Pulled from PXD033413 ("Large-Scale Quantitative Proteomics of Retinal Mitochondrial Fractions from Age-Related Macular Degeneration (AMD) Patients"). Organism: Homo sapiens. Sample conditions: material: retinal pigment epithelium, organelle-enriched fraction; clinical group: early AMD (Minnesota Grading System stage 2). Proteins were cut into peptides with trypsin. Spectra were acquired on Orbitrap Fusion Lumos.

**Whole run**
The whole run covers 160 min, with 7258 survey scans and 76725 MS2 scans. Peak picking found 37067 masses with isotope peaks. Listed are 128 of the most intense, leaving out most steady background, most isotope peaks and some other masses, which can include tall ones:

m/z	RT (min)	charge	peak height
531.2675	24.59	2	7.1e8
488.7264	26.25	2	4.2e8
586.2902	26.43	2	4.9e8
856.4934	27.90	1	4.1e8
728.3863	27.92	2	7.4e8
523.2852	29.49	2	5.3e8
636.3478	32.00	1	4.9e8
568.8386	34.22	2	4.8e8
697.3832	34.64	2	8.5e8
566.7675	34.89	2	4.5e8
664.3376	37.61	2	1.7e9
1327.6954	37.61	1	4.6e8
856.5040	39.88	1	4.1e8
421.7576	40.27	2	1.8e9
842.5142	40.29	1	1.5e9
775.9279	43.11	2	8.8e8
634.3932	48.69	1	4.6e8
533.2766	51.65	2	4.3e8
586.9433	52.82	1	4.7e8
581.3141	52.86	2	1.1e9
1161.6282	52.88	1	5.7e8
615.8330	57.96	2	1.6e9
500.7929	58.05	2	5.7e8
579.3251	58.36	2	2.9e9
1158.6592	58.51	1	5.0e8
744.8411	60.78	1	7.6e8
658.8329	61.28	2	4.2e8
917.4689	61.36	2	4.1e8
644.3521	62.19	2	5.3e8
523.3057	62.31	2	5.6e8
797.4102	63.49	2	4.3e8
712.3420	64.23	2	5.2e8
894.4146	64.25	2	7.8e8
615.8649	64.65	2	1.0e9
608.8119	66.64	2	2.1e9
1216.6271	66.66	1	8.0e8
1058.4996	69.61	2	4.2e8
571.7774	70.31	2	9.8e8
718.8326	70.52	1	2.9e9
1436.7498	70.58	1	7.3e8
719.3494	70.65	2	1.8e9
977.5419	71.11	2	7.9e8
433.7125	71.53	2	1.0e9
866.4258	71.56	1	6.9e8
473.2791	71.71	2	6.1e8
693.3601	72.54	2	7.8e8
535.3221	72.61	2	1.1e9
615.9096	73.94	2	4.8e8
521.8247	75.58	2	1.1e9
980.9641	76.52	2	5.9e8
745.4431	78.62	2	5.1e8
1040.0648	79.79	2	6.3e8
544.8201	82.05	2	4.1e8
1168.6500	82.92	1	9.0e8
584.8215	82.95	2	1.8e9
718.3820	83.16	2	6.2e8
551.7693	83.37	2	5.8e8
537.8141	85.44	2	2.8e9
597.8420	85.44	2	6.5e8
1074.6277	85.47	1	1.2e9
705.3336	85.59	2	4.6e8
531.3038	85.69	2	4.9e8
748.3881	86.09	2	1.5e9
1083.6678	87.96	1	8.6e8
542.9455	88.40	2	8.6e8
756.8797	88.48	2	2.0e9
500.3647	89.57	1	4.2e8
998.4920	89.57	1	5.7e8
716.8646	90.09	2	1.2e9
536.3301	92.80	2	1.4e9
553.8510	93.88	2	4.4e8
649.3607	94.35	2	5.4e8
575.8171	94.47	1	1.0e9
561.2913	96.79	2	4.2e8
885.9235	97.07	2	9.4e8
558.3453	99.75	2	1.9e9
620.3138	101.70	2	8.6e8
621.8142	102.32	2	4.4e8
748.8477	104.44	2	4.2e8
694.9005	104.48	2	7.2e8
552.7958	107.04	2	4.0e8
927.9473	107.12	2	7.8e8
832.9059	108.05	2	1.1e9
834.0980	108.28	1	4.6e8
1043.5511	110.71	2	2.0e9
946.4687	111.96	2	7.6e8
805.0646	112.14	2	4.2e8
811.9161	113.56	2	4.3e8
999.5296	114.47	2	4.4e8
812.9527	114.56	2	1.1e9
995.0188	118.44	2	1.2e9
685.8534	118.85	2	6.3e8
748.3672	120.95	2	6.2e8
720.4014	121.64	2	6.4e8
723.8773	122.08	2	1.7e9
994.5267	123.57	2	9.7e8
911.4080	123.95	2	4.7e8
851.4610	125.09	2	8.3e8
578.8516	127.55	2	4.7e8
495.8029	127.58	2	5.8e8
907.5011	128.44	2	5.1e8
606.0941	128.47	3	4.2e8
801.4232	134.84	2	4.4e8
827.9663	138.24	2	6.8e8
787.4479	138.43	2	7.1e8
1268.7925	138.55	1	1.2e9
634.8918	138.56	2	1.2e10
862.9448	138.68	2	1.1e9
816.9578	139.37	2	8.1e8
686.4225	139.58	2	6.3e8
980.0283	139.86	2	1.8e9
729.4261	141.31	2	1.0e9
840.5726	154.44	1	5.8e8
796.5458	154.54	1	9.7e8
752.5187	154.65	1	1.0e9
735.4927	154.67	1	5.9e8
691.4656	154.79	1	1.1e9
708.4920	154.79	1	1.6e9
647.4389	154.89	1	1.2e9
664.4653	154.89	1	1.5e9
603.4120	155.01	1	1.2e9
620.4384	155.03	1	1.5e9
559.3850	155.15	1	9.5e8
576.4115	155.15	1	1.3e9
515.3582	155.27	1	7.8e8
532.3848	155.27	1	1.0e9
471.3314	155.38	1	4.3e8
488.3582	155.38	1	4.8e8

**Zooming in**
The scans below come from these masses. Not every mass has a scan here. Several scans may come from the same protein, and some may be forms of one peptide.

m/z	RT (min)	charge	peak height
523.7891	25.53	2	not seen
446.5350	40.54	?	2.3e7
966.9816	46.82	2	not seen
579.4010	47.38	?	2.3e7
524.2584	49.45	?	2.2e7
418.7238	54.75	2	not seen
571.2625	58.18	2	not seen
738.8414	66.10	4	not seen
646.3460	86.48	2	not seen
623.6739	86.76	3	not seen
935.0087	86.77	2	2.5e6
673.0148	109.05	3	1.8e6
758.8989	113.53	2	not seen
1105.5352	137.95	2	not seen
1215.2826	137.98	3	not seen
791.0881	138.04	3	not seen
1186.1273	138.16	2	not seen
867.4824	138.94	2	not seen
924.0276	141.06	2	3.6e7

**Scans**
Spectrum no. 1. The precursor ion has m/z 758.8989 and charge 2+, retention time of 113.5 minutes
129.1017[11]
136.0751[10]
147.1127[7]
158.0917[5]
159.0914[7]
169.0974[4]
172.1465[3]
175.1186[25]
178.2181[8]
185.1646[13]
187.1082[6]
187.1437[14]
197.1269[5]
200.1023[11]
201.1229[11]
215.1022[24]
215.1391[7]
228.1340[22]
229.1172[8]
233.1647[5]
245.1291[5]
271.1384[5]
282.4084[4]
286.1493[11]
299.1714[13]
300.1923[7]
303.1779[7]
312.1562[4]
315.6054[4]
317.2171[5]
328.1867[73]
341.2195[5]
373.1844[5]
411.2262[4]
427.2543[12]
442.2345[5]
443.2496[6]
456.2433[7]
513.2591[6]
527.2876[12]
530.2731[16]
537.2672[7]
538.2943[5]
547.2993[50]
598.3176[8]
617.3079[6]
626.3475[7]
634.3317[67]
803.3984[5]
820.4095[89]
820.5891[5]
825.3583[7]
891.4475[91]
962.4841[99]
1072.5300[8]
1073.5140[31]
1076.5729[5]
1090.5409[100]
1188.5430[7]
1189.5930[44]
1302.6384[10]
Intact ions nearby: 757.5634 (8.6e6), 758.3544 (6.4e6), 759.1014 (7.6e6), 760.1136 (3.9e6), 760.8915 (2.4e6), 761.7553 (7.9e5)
Top hit: VDIVQAAWSPFQR
Conf.: 0.99
Runners-up: none
Source protein: Vitamin K-dependent gamma-carboxylase (GGCX, P38435)
What each peak is: 158.0917 [y1-NH3] | 159.0914 [imm(W)] | 175.1186 [y1] | 187.1082 [a2] | 200.1023 [int(QA)] | 201.1229 [int(DI-CO)] | 215.1022 [b2] | 228.1340 [int(VQ)] | 229.1172 [int(DI)] | 245.1291 [int(PF)] | 271.1384 [int(QAA)] | 286.1493 [y2-NH3] | 299.1714 [int(VQA)] | 300.1923 [a3] | 303.1779 [y2] | 328.1867 [b3] | 341.2195 [int(IVQ)] | 373.1844 [int(PFQ)] | 427.2543 [b4] | 456.2433 [int(DIVQ)] | 530.2731 [y4-NH3] | 537.2672 [y9-NH3^2] | 547.2993 [y4] | 617.3079 [y5-NH3] | 626.3475 [b6] | 634.3317 [y5] | 820.4095 [y6] | 891.4475 [y7] | 962.4841 [y8] | 1072.5300 [y9-H2O] | 1073.5140 [y9-NH3] | 1090.5409 [y9]

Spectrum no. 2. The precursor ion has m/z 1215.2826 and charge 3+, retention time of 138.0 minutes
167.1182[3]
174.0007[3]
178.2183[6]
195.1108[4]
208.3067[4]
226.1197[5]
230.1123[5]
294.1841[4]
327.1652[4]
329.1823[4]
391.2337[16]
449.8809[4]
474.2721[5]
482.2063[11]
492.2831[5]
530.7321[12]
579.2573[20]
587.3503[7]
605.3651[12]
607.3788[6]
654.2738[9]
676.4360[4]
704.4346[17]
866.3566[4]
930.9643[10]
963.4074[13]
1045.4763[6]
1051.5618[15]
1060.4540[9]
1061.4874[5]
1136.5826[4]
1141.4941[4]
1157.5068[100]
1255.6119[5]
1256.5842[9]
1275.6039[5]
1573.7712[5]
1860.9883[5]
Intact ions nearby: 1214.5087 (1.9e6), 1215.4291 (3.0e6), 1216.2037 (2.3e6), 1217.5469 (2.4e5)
Top hit: TQVLSPATAGSSSSDIAPLPPPVTLVPPPPDTMSC(cam)R
Conf.: 0.90
Runners-up: none
Source protein: Syntaxin-5 (STX5, Q13190)
What each peak is: 230.1123 [b2] | 294.1841 [int(PPV)] | 329.1823 [b3] | 391.2337 [int(PPPV)] | 482.2063 [y8^2] | 492.2831 [int(PPPVT)] | 530.7321 [y9^2] | 579.2573 [y10^2] | 605.3651 [int(PPPVTL)] | 607.3788 [int(PPVTLV)] | 654.2738 [y5] | 866.3566 [y7] | 930.9643 [y17^2] | 963.4074 [y8] | 1060.4540 [y9] | 1157.5068 [y10] | 1256.5842 [y11] | 1573.7712 [b17]

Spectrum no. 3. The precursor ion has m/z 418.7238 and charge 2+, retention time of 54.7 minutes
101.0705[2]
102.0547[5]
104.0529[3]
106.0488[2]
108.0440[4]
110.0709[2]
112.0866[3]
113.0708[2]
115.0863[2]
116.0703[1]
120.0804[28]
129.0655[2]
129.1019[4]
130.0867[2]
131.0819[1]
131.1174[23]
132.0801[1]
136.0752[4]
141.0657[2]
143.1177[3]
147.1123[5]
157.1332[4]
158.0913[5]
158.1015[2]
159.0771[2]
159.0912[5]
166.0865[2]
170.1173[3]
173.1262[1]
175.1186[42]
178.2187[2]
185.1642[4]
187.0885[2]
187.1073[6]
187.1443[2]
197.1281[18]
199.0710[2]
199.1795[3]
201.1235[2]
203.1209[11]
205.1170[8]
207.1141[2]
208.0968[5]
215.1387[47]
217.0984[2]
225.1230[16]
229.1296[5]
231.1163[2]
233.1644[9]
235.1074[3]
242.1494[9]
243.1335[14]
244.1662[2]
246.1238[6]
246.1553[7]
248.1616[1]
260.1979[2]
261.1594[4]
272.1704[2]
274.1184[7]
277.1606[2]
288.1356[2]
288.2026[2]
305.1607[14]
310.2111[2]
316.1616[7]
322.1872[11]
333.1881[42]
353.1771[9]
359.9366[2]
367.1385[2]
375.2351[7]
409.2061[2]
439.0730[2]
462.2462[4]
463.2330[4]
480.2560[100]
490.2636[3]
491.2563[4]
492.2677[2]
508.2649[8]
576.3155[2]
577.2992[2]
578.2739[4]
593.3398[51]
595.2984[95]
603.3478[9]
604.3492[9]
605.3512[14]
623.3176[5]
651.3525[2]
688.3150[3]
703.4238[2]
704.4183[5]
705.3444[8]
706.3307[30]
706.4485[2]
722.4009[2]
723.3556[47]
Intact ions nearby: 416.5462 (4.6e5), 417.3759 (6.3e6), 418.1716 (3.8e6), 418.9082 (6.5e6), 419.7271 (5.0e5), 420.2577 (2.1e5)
Top hit: none found

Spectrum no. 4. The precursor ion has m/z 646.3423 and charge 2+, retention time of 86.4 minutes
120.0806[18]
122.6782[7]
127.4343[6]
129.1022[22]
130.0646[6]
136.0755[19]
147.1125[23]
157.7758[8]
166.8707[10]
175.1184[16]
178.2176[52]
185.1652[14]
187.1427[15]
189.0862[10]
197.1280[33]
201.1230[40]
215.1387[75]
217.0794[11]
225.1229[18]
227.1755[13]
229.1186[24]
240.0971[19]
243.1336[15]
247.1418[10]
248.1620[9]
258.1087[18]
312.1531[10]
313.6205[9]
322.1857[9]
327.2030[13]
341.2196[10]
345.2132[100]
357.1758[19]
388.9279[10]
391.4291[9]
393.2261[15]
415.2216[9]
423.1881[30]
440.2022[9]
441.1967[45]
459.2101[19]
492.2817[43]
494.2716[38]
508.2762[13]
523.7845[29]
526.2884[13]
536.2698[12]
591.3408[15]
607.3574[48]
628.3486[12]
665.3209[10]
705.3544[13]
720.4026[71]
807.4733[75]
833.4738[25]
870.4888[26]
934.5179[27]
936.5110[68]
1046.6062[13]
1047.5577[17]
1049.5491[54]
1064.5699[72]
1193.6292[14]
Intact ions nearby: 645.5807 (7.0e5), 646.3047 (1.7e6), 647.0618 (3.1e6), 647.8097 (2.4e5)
Top hit: ELDTIEVFPTK
Conf.: 0.99
Runners-up: none
Source protein: Alpha/beta hydrolase domain-containing protein 17A (ABHD17A, Q96GS6)
What each peak is: 120.0806 [imm(F)] | 129.1022 [y1-H2O] | 147.1125 [y1] | 215.1387 [a2] | 225.1229 [b2-H2O] | 243.1336 [b2] | 248.1620 [y2] | 327.2030 [y3-H2O] | 345.2132 [y3] | 441.1967 [b4-H2O] | 459.2101 [b4] | 492.2817 [y4] | 591.3408 [y5] | 833.4738 [y7] | 934.5179 [y8] | 1049.5491 [y9]

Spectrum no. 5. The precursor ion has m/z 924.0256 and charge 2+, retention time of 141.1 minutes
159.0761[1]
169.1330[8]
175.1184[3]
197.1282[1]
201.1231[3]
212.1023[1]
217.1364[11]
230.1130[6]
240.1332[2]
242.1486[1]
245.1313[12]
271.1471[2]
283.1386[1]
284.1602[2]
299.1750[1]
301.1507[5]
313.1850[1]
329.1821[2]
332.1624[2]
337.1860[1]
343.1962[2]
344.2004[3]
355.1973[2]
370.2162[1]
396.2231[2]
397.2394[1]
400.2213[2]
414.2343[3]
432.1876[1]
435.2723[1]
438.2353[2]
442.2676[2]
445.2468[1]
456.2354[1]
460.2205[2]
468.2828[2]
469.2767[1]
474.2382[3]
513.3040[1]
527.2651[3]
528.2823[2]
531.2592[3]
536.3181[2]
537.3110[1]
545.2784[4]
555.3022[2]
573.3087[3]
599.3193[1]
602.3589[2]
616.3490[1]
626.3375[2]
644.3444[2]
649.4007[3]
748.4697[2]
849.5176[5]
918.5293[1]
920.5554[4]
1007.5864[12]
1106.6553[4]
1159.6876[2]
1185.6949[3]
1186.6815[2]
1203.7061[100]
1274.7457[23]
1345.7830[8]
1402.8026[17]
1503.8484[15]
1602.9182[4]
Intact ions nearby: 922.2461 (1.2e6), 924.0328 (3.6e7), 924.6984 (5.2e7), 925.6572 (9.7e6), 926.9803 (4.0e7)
Top hit: LMVTGAAPVSATVLTFLR
Conf.: 0.99
Runners-up: none
Source protein: Long-chain-fatty-acid--CoA ligase 1 (ACSL1, P33121)
What each peak is: 159.0761 [int(TG)] | 169.1330 [int(PV-CO)] | 175.1184 [y1] | 197.1282 [int(PV)] | 201.1231 [int(VT)] | 212.1023 [int(TGA-H2O)] | 217.1364 [a2] | 230.1130 [int(TGA)] | 240.1332 [int(AAP)] | 245.1313 [b2] | 284.1602 [int(PVS)] | 301.1507 [int(TGAA)] | 329.1821 [int(VTGA)] | 332.1624 [int(MVT)] | 344.2004 [b3] | 355.1973 [int(APVS)] | 435.2723 [y3] | 445.2468 [b4] | 536.3181 [y4] | 573.3087 [b6] | 602.3589 [y11^2] | 616.3490 [a7] | 626.3375 [b7-H2O] | 644.3444 [b7] | 649.4007 [y5] | 748.4697 [y6] | 849.5176 [y7] | 920.5554 [y8] | 1007.5864 [y9] | 1106.6553 [y10] | 1185.6949 [y11-H2O] | 1186.6815 [y11-NH3] | 1203.7061 [y11] | 1274.7457 [y12] | 1345.7830 [y13] | 1402.8026 [y14] | 1503.8484 [y15] | 1602.9182 [y16]

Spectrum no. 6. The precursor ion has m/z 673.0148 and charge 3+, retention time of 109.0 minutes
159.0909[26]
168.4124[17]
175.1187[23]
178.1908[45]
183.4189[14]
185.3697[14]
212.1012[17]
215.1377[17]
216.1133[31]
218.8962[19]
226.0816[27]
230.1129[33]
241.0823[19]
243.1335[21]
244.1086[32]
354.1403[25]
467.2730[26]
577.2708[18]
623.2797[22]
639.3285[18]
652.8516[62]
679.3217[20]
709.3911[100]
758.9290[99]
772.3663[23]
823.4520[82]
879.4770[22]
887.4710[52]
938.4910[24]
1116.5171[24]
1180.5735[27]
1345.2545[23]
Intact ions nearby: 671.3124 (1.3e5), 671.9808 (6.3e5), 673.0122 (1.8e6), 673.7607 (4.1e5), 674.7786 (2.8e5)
Top hit: ENQEVILEEVRDFQLR
Conf.: 0.90
Runners-up: none
Source protein: Sortilin-related receptor (SORL1, Q92673)
What each peak is: 175.1187 [y1] | 215.1377 [int(LE-CO)] | 226.0816 [b2-H2O] | 243.1335 [int(LE)] | 354.1403 [b3-H2O] | 467.2730 [y7^2] | 652.8516 [y10^2] | 709.3911 [y11^2] | 758.9290 [y12^2] | 823.4520 [y13^2] | 887.4710 [y14^2]

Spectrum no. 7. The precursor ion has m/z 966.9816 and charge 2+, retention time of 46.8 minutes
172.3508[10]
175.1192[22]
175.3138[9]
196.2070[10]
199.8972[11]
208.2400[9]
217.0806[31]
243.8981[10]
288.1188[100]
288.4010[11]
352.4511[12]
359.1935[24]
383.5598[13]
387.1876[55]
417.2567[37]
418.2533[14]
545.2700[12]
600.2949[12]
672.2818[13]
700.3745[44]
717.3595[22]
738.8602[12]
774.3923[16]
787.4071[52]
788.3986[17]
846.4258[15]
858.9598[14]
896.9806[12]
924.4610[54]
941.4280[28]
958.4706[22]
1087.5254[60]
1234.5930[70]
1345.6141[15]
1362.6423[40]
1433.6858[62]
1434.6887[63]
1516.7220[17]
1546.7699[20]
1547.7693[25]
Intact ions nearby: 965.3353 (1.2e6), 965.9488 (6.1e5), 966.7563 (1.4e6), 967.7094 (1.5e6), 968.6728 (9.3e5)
Top hit: SEAVIAQFYHSPADNKR
Conf.: 0.99
Runners-up: none
Source protein: Sortilin-related receptor (SORL1, Q92673)
What each peak is: 175.1192 [y1] | 217.0806 [b2] | 288.1188 [b3] | 359.1935 [a4] | 387.1876 [b4] | 417.2567 [y3] | 700.3745 [y6] | 717.3595 [y12^2] | 787.4071 [y7] | 846.4258 [b8] | 858.9598 [y15^2] | 924.4610 [y8] | 958.4706 [p-NH3^2] | 1087.5254 [y9] | 1234.5930 [y10] | 1345.6141 [y11-NH3] | 1362.6423 [y11] | 1433.6858 [y12] | 1434.6887 [y12+i] | 1516.7220 [b14] | 1546.7699 [y13] | 1547.7693 [y13+i]

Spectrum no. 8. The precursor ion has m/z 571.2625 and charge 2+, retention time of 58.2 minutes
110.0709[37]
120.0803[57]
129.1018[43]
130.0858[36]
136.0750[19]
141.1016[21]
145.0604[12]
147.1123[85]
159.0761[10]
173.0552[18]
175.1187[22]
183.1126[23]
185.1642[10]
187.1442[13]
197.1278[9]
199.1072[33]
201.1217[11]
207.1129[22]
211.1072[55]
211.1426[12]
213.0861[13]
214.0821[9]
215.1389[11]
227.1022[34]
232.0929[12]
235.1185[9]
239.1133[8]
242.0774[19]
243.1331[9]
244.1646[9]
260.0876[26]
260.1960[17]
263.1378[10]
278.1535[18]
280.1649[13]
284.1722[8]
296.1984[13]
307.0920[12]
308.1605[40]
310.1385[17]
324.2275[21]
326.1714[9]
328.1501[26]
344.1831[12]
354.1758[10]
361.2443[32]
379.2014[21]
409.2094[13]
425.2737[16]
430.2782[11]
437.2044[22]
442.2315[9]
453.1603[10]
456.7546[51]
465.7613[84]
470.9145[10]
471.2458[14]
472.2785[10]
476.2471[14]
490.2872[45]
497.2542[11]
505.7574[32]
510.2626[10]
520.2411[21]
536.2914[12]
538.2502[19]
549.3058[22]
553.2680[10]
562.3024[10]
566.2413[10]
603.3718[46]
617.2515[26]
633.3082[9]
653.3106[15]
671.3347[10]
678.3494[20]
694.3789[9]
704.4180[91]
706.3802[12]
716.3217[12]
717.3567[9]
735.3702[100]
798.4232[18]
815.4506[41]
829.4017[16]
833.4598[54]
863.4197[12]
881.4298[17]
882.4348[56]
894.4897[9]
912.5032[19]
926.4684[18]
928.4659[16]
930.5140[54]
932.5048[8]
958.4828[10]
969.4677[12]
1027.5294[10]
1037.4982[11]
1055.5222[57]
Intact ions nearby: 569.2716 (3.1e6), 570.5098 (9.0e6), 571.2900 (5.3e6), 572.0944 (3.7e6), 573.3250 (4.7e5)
Top hit: DGSFGEGLTMK
Conf.: 0.99
Runners-up: none
Source protein: Tetratricopeptide repeat protein 7A (TTC7A, Q9ULT0)
What each peak is: 120.0803 [imm(F)] | 129.1018 [y1-H2O] | 130.0858 [y1-NH3] | 145.0604 [a2] | 147.1123 [y1] | 173.0552 [b2] | 232.0929 [a3] | 242.0774 [b3-H2O] | 260.0876 [b3] | 278.1535 [y2] | 379.2014 [y3] | 549.3058 [y5] | 678.3494 [y6] | 717.3567 [y7-H2O] | 735.3702 [y7] | 882.4348 [y8] | 969.4677 [y9]

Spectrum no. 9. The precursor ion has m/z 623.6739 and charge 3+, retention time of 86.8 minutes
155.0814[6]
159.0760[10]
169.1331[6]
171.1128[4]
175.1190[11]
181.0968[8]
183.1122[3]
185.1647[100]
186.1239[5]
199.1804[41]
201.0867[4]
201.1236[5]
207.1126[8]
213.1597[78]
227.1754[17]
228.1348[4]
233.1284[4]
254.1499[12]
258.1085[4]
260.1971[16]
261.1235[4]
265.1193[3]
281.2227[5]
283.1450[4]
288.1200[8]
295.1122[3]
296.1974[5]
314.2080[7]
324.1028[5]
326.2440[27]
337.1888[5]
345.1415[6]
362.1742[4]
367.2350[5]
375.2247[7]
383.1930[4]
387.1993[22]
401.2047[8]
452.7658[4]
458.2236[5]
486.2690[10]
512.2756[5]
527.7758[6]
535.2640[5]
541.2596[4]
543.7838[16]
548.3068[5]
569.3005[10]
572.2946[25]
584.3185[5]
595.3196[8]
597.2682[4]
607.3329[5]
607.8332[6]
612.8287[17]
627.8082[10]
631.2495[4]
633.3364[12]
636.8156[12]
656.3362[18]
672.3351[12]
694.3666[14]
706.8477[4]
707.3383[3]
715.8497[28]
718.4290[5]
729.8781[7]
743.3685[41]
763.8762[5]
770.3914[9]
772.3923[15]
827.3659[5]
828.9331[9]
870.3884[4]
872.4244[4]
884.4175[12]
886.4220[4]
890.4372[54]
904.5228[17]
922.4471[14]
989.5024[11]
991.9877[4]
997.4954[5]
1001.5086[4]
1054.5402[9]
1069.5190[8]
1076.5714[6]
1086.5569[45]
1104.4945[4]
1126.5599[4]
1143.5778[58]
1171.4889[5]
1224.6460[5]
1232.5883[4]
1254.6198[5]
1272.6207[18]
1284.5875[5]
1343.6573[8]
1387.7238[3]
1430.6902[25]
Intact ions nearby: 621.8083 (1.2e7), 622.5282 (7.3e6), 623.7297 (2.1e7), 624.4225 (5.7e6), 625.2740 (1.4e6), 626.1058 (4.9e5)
Top hit: VIIISAEGPVFSSGHDLK
Conf.: 0.99
Runners-up: none
Source protein: Enoyl-CoA hydratase domain-containing protein 3, mitochondrial (ECHDC3, Q96DC8)
What each peak is: 155.0814 [int(GP)] | 159.0760 [int(SA)] | 183.1122 [int(IS-H2O)] | 185.1647 [a2] | 199.1804 [int(II-CO)] | 201.0867 [int(AE)] | 201.1236 [int(IS)] | 213.1597 [b2] | 227.1754 [int(II)] | 254.1499 [int(GPV)] | 258.1085 [int(AEG)] | 260.1971 [y2] | 288.1200 [int(SAE)] | 296.1974 [int(IIS-H2O)] | 314.2080 [int(IIS)] | 326.2440 [b3] | 345.1415 [int(SAEG)] | 375.2247 [y3] | 383.1930 [int(EGPV)] | 401.2047 [int(ISAE)] | 535.2640 [y10-NH3^2] | 543.7838 [y10^2] | 569.3005 [y5] | 572.2946 [y11^2] | 627.8082 [y12-H2O^2] | 636.8156 [y12^2] | 656.3362 [y6] | 672.3351 [y13^2] | 706.8477 [y14-H2O^2] | 707.3383 [y14-NH3^2] | 715.8497 [y14^2] | 743.3685 [y7] | 763.8762 [y15-NH3^2] | 772.3923 [y15^2] | 828.9331 [y16^2] | 872.4244 [y8-H2O] | 890.4372 [y8] | 989.5024 [y9] | 1086.5569 [y10] | 1126.5599 [y11-NH3] | 1143.5778 [y11] | 1254.6198 [y12-H2O] | 1272.6207 [y12] | 1343.6573 [y13] | 1430.6902 [y14]

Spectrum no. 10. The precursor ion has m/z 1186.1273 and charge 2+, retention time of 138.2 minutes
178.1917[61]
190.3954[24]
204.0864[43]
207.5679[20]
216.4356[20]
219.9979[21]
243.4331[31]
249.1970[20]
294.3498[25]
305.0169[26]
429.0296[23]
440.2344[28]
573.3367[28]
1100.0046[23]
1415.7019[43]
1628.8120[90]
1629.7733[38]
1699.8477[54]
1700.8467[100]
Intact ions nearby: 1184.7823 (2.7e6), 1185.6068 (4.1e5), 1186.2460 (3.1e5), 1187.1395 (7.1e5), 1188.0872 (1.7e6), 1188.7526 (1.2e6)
Top hit: FGLALAVAGGVVNSALYNVDAGHR
Conf.: 0.60
Runners-up: none
Source protein: Prohibitin 1 (PHB1, P35232), if the peptide is right
What each peak is: 440.2344 [y4] | 573.3367 [b6] | 1415.7019 [y13] | 1628.8120 [y16] | 1699.8477 [y17] | 1700.8467 [y17+i]

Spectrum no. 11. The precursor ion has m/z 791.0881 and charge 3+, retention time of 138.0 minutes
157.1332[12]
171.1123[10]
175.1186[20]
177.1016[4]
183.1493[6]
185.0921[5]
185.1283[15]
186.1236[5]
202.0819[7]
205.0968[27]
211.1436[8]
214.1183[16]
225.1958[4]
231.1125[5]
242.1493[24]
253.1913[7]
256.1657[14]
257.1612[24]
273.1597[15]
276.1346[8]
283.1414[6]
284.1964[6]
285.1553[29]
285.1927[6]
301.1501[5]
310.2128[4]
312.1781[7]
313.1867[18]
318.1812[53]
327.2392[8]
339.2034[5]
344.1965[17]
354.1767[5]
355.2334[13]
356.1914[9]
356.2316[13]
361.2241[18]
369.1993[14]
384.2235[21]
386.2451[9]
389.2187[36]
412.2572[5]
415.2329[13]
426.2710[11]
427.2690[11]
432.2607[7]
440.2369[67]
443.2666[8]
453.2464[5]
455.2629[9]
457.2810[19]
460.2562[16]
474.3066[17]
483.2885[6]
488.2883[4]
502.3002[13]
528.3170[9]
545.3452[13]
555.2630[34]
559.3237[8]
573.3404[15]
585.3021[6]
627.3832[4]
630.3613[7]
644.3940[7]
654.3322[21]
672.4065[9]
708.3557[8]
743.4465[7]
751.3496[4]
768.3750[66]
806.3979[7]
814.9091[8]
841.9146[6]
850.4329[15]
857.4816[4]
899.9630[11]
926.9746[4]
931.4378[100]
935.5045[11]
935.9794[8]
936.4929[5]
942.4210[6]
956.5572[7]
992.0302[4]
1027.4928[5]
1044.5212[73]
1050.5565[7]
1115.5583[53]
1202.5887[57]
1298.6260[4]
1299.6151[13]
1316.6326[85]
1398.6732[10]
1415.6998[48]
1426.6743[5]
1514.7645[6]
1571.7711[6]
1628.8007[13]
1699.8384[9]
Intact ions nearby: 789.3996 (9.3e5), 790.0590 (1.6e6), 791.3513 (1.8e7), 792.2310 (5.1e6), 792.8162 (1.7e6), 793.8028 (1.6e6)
Top hit: FGLALAVAGGVVNSALYNVDAGHR
Conf.: 0.99
Runners-up: none
Source protein: Prohibitin 1 (PHB1, P35232)
What each peak is: 157.1332 [int(LA-CO)] | 171.1123 [int(GL)] | 175.1186 [y1] | 177.1016 [a2] | 185.1283 [int(LA)] | 186.1236 [int(VN-CO)] | 202.0819 [int(NS)] | 205.0968 [b2] | 214.1183 [int(VN)] | 242.1493 [int(GLA)] | 256.1657 [int(ALA)] | 283.1414 [int(VNS-H2O)] | 284.1964 [int(LAV)] | 285.1553 [int(VAGG)] | 301.1501 [int(VNS)] | 312.1781 [y2] | 313.1867 [int(VVN)] | 318.1812 [b3] | 355.2334 [int(GLAL)] | 361.2241 [a4] | 369.1993 [y3] | 389.2187 [b4] | 440.2369 [y4] | 474.3066 [a5] | 502.3002 [b5] | 545.3452 [a6] | 555.2630 [y5] | 573.3404 [b6] | 654.3322 [y6] | 672.4065 [b7] | 708.3557 [y13^2] | 743.4465 [b8] | 751.3496 [y7-NH3] | 768.3750 [y7] | 806.3979 [y16-NH3^2] | 814.9091 [y16^2] | 841.9146 [y17-NH3^2] | 850.4329 [y17^2] | 857.4816 [b10] | 899.9630 [y18^2] | 926.9746 [y19-NH3^2] | 931.4378 [y8] | 956.5572 [b11] | 992.0302 [y20^2] | 1027.4928 [y9-NH3] | 1044.5212 [y9] | 1115.5583 [y10] | 1202.5887 [y11] | 1298.6260 [y12-H2O] | 1299.6151 [y12-NH3] | 1316.6326 [y12] | 1398.6732 [y13-NH3] | 1415.6998 [y13] | 1514.7645 [y14] | 1628.8007 [y16] | 1699.8384 [y17]

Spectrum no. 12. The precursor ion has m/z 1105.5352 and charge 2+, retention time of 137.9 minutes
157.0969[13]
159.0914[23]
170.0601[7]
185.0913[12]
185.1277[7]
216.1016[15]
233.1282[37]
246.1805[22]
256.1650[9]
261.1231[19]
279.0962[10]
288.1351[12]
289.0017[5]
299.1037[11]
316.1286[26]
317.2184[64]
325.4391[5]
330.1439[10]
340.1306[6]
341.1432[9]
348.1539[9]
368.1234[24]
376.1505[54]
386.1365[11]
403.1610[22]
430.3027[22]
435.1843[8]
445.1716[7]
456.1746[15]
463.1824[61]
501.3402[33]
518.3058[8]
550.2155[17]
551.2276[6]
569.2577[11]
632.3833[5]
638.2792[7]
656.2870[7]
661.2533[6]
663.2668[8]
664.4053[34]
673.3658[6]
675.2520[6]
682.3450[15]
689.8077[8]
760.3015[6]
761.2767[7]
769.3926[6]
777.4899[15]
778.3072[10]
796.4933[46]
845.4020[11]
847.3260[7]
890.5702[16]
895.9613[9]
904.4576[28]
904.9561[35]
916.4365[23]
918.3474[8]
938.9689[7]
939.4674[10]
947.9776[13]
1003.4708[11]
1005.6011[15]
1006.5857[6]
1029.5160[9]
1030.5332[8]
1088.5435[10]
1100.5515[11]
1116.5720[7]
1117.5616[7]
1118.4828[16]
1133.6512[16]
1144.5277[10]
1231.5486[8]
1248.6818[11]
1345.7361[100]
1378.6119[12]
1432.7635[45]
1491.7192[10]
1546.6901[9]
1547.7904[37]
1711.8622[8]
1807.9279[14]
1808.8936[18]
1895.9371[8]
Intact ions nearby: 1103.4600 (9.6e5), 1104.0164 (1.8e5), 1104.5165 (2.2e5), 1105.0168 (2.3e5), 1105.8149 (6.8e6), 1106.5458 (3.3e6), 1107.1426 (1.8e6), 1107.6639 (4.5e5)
Top hit: no reliable match

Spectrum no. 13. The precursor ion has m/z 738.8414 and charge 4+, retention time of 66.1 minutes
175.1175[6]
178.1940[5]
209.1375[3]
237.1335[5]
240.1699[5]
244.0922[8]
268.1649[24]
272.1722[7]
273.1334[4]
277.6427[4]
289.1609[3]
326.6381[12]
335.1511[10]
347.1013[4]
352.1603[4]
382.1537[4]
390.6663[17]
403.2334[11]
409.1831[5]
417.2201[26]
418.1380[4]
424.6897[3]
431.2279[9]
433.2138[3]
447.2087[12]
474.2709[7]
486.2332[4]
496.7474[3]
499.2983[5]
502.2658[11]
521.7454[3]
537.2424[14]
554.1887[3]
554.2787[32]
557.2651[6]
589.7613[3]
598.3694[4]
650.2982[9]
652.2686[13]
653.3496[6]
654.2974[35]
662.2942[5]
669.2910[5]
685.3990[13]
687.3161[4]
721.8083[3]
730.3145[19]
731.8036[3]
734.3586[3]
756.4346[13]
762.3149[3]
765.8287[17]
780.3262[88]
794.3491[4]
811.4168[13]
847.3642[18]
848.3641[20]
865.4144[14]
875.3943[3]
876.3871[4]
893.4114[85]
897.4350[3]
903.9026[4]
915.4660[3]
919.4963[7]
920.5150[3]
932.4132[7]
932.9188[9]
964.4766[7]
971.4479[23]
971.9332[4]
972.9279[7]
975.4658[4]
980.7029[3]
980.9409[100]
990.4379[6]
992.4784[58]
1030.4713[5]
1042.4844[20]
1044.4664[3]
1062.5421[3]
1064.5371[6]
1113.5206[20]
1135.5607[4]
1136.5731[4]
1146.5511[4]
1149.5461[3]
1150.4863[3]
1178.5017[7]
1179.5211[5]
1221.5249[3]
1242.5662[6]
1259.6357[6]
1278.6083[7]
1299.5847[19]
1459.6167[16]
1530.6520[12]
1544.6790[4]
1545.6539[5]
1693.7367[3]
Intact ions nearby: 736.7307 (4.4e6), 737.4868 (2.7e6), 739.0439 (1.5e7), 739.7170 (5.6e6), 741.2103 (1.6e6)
Top hit: HVN(deam)GQDQIVPGLYAC(cam)GEAAC(cam)ASVHGANR
Conf.: 0.99
Runners-up: none
Source protein: Succinate dehydrogenase [ubiquinone] flavoprotein subunit, mitochondrial (SDHA, P31040)
What each peak is: 175.1175 [y1] | 209.1375 [a2] | 237.1335 [b2] | 244.0922 [int(QD)] | 268.1649 [int(PGL)] | 277.6427 [y5^2] | 289.1609 [y2] | 326.6381 [b6^2] | 347.1013 [int(C(cam)GE)] | 352.1603 [b3] | 382.1537 [b7-NH3^2] | 390.6663 [b7^2] | 409.1831 [b4] | 417.2201 [y4] | 418.1380 [int(AC(cam)GE)] | 431.2279 [int(PGLY)] | 447.2087 [b8^2] | 496.7474 [b9^2] | 502.2658 [int(PGLYA)] | 521.7454 [y10^2] | 537.2424 [b5] | 554.2787 [y5] | 557.2651 [y11^2] | 650.2982 [y13^2] | 652.2686 [b6] | 653.3496 [y6] | 654.2974 [y19^3] | 662.2942 [int(PGLYAC(cam))] | 687.3161 [y20^3] | 730.3145 [y14^2] | 762.3149 [b7-H2O] | 765.8287 [y15^2] | 780.3262 [b7] | 811.4168 [y8] | 847.3642 [y16^2] | 865.4144 [a8] | 875.3943 [b8-H2O] | 876.3871 [b8-NH3] | 893.4114 [b8] | 903.9026 [y17^2] | 932.4132 [y18^2] | 932.9188 [y18^2+i] | 971.4479 [y9] | 971.9332 [y19-H2O^2] | 980.9409 [y19^2] | 992.4784 [b9] | 1030.4713 [y20^2] | 1042.4844 [y10] | 1113.5206 [y11] | 1146.5511 [b11] | 1242.5662 [y12] | 1259.6357 [b12] | 1299.5847 [y13] | 1459.6167 [y14] | 1530.6520 [y15]

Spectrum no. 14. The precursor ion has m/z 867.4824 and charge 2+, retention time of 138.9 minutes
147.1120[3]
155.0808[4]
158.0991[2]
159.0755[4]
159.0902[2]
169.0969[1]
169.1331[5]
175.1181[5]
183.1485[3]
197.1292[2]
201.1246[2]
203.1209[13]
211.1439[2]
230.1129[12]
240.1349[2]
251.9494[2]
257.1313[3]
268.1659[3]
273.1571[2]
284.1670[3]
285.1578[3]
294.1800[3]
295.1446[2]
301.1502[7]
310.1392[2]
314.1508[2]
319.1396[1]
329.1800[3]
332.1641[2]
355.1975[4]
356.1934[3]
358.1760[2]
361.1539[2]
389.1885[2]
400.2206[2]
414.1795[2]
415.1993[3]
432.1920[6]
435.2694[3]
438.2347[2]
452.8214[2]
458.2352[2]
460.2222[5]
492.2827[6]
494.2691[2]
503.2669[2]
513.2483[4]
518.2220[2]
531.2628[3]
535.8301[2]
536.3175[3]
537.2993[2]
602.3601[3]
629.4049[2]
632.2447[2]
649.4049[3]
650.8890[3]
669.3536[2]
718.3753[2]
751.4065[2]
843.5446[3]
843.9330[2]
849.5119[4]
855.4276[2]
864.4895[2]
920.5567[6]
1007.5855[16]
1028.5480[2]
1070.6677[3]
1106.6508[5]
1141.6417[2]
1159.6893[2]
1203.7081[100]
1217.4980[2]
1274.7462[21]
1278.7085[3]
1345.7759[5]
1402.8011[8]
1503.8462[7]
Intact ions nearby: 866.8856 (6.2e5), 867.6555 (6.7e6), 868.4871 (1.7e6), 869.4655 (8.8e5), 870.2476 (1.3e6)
Compared with scan 5, this peptide measures about 113.09 Da lighter. Recurring here: that scan's y9, y10, y11, y11^2, y12, y13, y14 and y15. Shifted by that mass: scan 5's b4 to 332.1641 (b3 here), b6 to 460.2222 (b5 here), b7 to 531.2628 (b6 here).
Top hit: MVTGAAPVSATVLTFLR
Conf.: 0.99
Runners-up: none
Source protein: Long-chain-fatty-acid--CoA ligase 1 (ACSL1, P33121)
What each peak is: 159.0755 [int(TG)] | 169.0969 [int(AP)] | 169.1331 [int(PV-CO)] | 175.1181 [y1] | 197.1292 [int(PV)] | 201.1246 [int(VT)] | 203.1209 [a2] | 230.1129 [int(TGA)] | 240.1349 [int(AAP)] | 268.1659 [int(APV)] | 301.1502 [int(TGAA)] | 314.1508 [b3-H2O] | 329.1800 [int(VTGA)] | 332.1641 [b3] | 355.1975 [int(APVS)] | 389.1885 [b4] | 435.2694 [y3] | 460.2222 [b5] | 503.2669 [a6] | 513.2483 [b6-H2O] | 531.2628 [b6] | 536.3175 [y4] | 602.3601 [y11^2] | 649.4049 [y5] | 849.5119 [y7] | 920.5567 [y8] | 1007.5855 [y9] | 1106.6508 [y10] | 1203.7081 [y11] | 1274.7462 [y12] | 1345.7759 [y13] | 1402.8011 [y14] | 1503.8462 [y15]

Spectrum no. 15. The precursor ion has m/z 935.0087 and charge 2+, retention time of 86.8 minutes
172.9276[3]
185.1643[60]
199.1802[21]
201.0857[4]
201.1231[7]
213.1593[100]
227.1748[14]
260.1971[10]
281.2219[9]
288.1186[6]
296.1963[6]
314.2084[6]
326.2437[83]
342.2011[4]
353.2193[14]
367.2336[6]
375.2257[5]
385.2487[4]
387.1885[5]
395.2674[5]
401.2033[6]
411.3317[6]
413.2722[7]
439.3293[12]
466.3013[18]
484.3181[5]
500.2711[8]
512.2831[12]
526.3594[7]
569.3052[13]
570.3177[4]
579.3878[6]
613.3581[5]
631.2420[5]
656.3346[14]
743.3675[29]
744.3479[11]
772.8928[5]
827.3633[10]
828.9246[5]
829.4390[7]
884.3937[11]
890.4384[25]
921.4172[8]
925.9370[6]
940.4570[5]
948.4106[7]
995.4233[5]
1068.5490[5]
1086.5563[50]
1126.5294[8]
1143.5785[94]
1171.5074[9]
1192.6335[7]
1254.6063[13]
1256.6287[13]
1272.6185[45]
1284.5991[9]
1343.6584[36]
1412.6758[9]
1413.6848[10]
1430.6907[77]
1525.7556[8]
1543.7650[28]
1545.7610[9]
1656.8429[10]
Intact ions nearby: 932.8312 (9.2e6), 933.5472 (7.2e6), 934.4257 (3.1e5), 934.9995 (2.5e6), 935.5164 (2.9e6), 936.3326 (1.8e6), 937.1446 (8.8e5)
Same neutral mass as scan 9, in a different charge state and at about the same time. Recurring here: that scan's y7, y8, y10, y11, y12, y13, y14 and y16^2.
Top hit: VIIISAEGPVFSSGHDLK
Conf.: 0.99
Runners-up: none
Source protein: Enoyl-CoA hydratase domain-containing protein 3, mitochondrial (ECHDC3, Q96DC8)
What each peak is: 185.1643 [a2] | 199.1802 [int(II-CO)] | 201.0857 [int(AE)] | 201.1231 [int(IS)] | 213.1593 [b2] | 227.1748 [int(II)] | 260.1971 [y2] | 288.1186 [int(SAE)] | 296.1963 [int(IIS-H2O)] | 314.2084 [int(IIS)] | 326.2437 [b3] | 375.2257 [y3] | 401.2033 [int(ISAE)] | 411.3317 [a4] | 439.3293 [b4] | 512.2831 [y4] | 526.3594 [b5] | 569.3052 [y5] | 579.3878 [b6-H2O] | 656.3346 [y6] | 743.3675 [y7] | 828.9246 [y16^2] | 890.4384 [y8] | 1068.5490 [y10-H2O] | 1086.5563 [y10] | 1143.5785 [y11] | 1254.6063 [y12-H2O] | 1272.6185 [y12] | 1343.6584 [y13] | 1412.6758 [y14-H2O] | 1413.6848 [y14-H2O+i] | 1430.6907 [y14] | 1525.7556 [y15-H2O] | 1543.7650 [y15] | 1656.8429 [y16]

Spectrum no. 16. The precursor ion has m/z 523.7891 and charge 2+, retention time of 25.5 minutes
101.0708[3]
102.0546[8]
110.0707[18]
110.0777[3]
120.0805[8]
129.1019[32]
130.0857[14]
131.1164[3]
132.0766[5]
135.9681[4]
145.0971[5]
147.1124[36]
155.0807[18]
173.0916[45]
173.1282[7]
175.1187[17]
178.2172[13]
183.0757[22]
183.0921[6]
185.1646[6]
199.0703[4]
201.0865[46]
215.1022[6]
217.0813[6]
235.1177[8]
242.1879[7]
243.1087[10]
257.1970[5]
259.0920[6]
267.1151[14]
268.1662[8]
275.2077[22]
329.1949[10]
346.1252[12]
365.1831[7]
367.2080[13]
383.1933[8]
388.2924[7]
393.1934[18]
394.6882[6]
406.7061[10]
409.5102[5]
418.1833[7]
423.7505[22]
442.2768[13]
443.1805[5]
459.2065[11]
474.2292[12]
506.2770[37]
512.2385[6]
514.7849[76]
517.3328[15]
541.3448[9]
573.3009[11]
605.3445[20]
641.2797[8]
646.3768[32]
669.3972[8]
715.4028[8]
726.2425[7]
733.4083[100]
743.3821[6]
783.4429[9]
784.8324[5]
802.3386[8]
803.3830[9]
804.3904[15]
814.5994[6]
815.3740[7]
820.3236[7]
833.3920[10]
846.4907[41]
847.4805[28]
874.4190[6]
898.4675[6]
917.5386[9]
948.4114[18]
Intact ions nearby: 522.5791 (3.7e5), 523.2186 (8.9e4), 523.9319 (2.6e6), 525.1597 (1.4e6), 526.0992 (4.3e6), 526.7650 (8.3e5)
Top hit: EALSEEIKK
Conf.: 0.99
Runners-up: none
Source protein: Guanylate kinase (GUK1, Q16774)
What each peak is: 102.0546 [a1] | 129.1019 [y1-H2O] | 130.0857 [y1-NH3] | 147.1124 [y1] | 173.0916 [a2] | 183.0757 [b2-H2O] | 199.0703 [int(SE-H2O)] | 201.0865 [b2] | 217.0813 [int(SE)] | 242.1879 [int(IK)] | 257.1970 [y2-H2O] | 259.0920 [int(EE)] | 275.2077 [y2] | 346.1252 [int(SEE)] | 367.2080 [y6^2] | 383.1933 [b4-H2O] | 388.2924 [y3] | 423.7505 [y7^2] | 459.2065 [int(LSEE)] | 512.2385 [b5-H2O] | 514.7849 [p-H2O^2] | 517.3328 [y4] | 641.2797 [b6-H2O] | 646.3768 [y5] | 715.4028 [y6-H2O] | 733.4083 [y6] | 846.4907 [y7] | 917.5386 [y8]

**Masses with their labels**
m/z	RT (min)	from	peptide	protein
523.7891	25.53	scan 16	EALSEEIKK	GUK1
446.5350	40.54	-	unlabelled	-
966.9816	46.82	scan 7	SEAVIAQFYHSPADNKR	SORL1
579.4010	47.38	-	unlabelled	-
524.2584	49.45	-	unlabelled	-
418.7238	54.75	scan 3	unlabelled	-
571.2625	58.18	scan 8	DGSFGEGLTMK	TTC7A
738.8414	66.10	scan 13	HVN(deam)GQDQIVPGLYAC(cam)GEAAC(cam)ASVHGANR	SDHA
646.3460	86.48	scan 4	ELDTIEVFPTK	ABHD17A
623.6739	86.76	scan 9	VIIISAEGPVFSSGHDLK	ECHDC3
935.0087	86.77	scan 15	VIIISAEGPVFSSGHDLK	ECHDC3
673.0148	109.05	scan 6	ENQEVILEEVRDFQLR	SORL1
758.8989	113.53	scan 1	VDIVQAAWSPFQR	GGCX
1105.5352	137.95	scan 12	unlabelled	-
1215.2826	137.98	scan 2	TQVLSPATAGSSSSDIAPLPPPVTLVPPPPDTMSC(cam)R	STX5
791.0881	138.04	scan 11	FGLALAVAGGVVNSALYNVDAGHR	PHB1
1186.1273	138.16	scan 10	FGLALAVAGGVVNSALYNVDAGHR (uncertain)	PHB1, if the peptide is right
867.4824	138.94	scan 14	MVTGAAPVSATVLTFLR	ACSL1
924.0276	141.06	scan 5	LMVTGAAPVSATVLTFLR	ACSL1

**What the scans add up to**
- Scans 5 and 14: 2 peptides of Long-chain-fatty-acid--CoA ligase 1 (ACSL1, P33121). These scans cover residues 430-447 of its 698 residues.
- Scans 6 and 7: 2 peptides of Sortilin-related receptor (SORL1, Q92673). These scans cover residues 160-176 and 288-303 of its 2214 residues.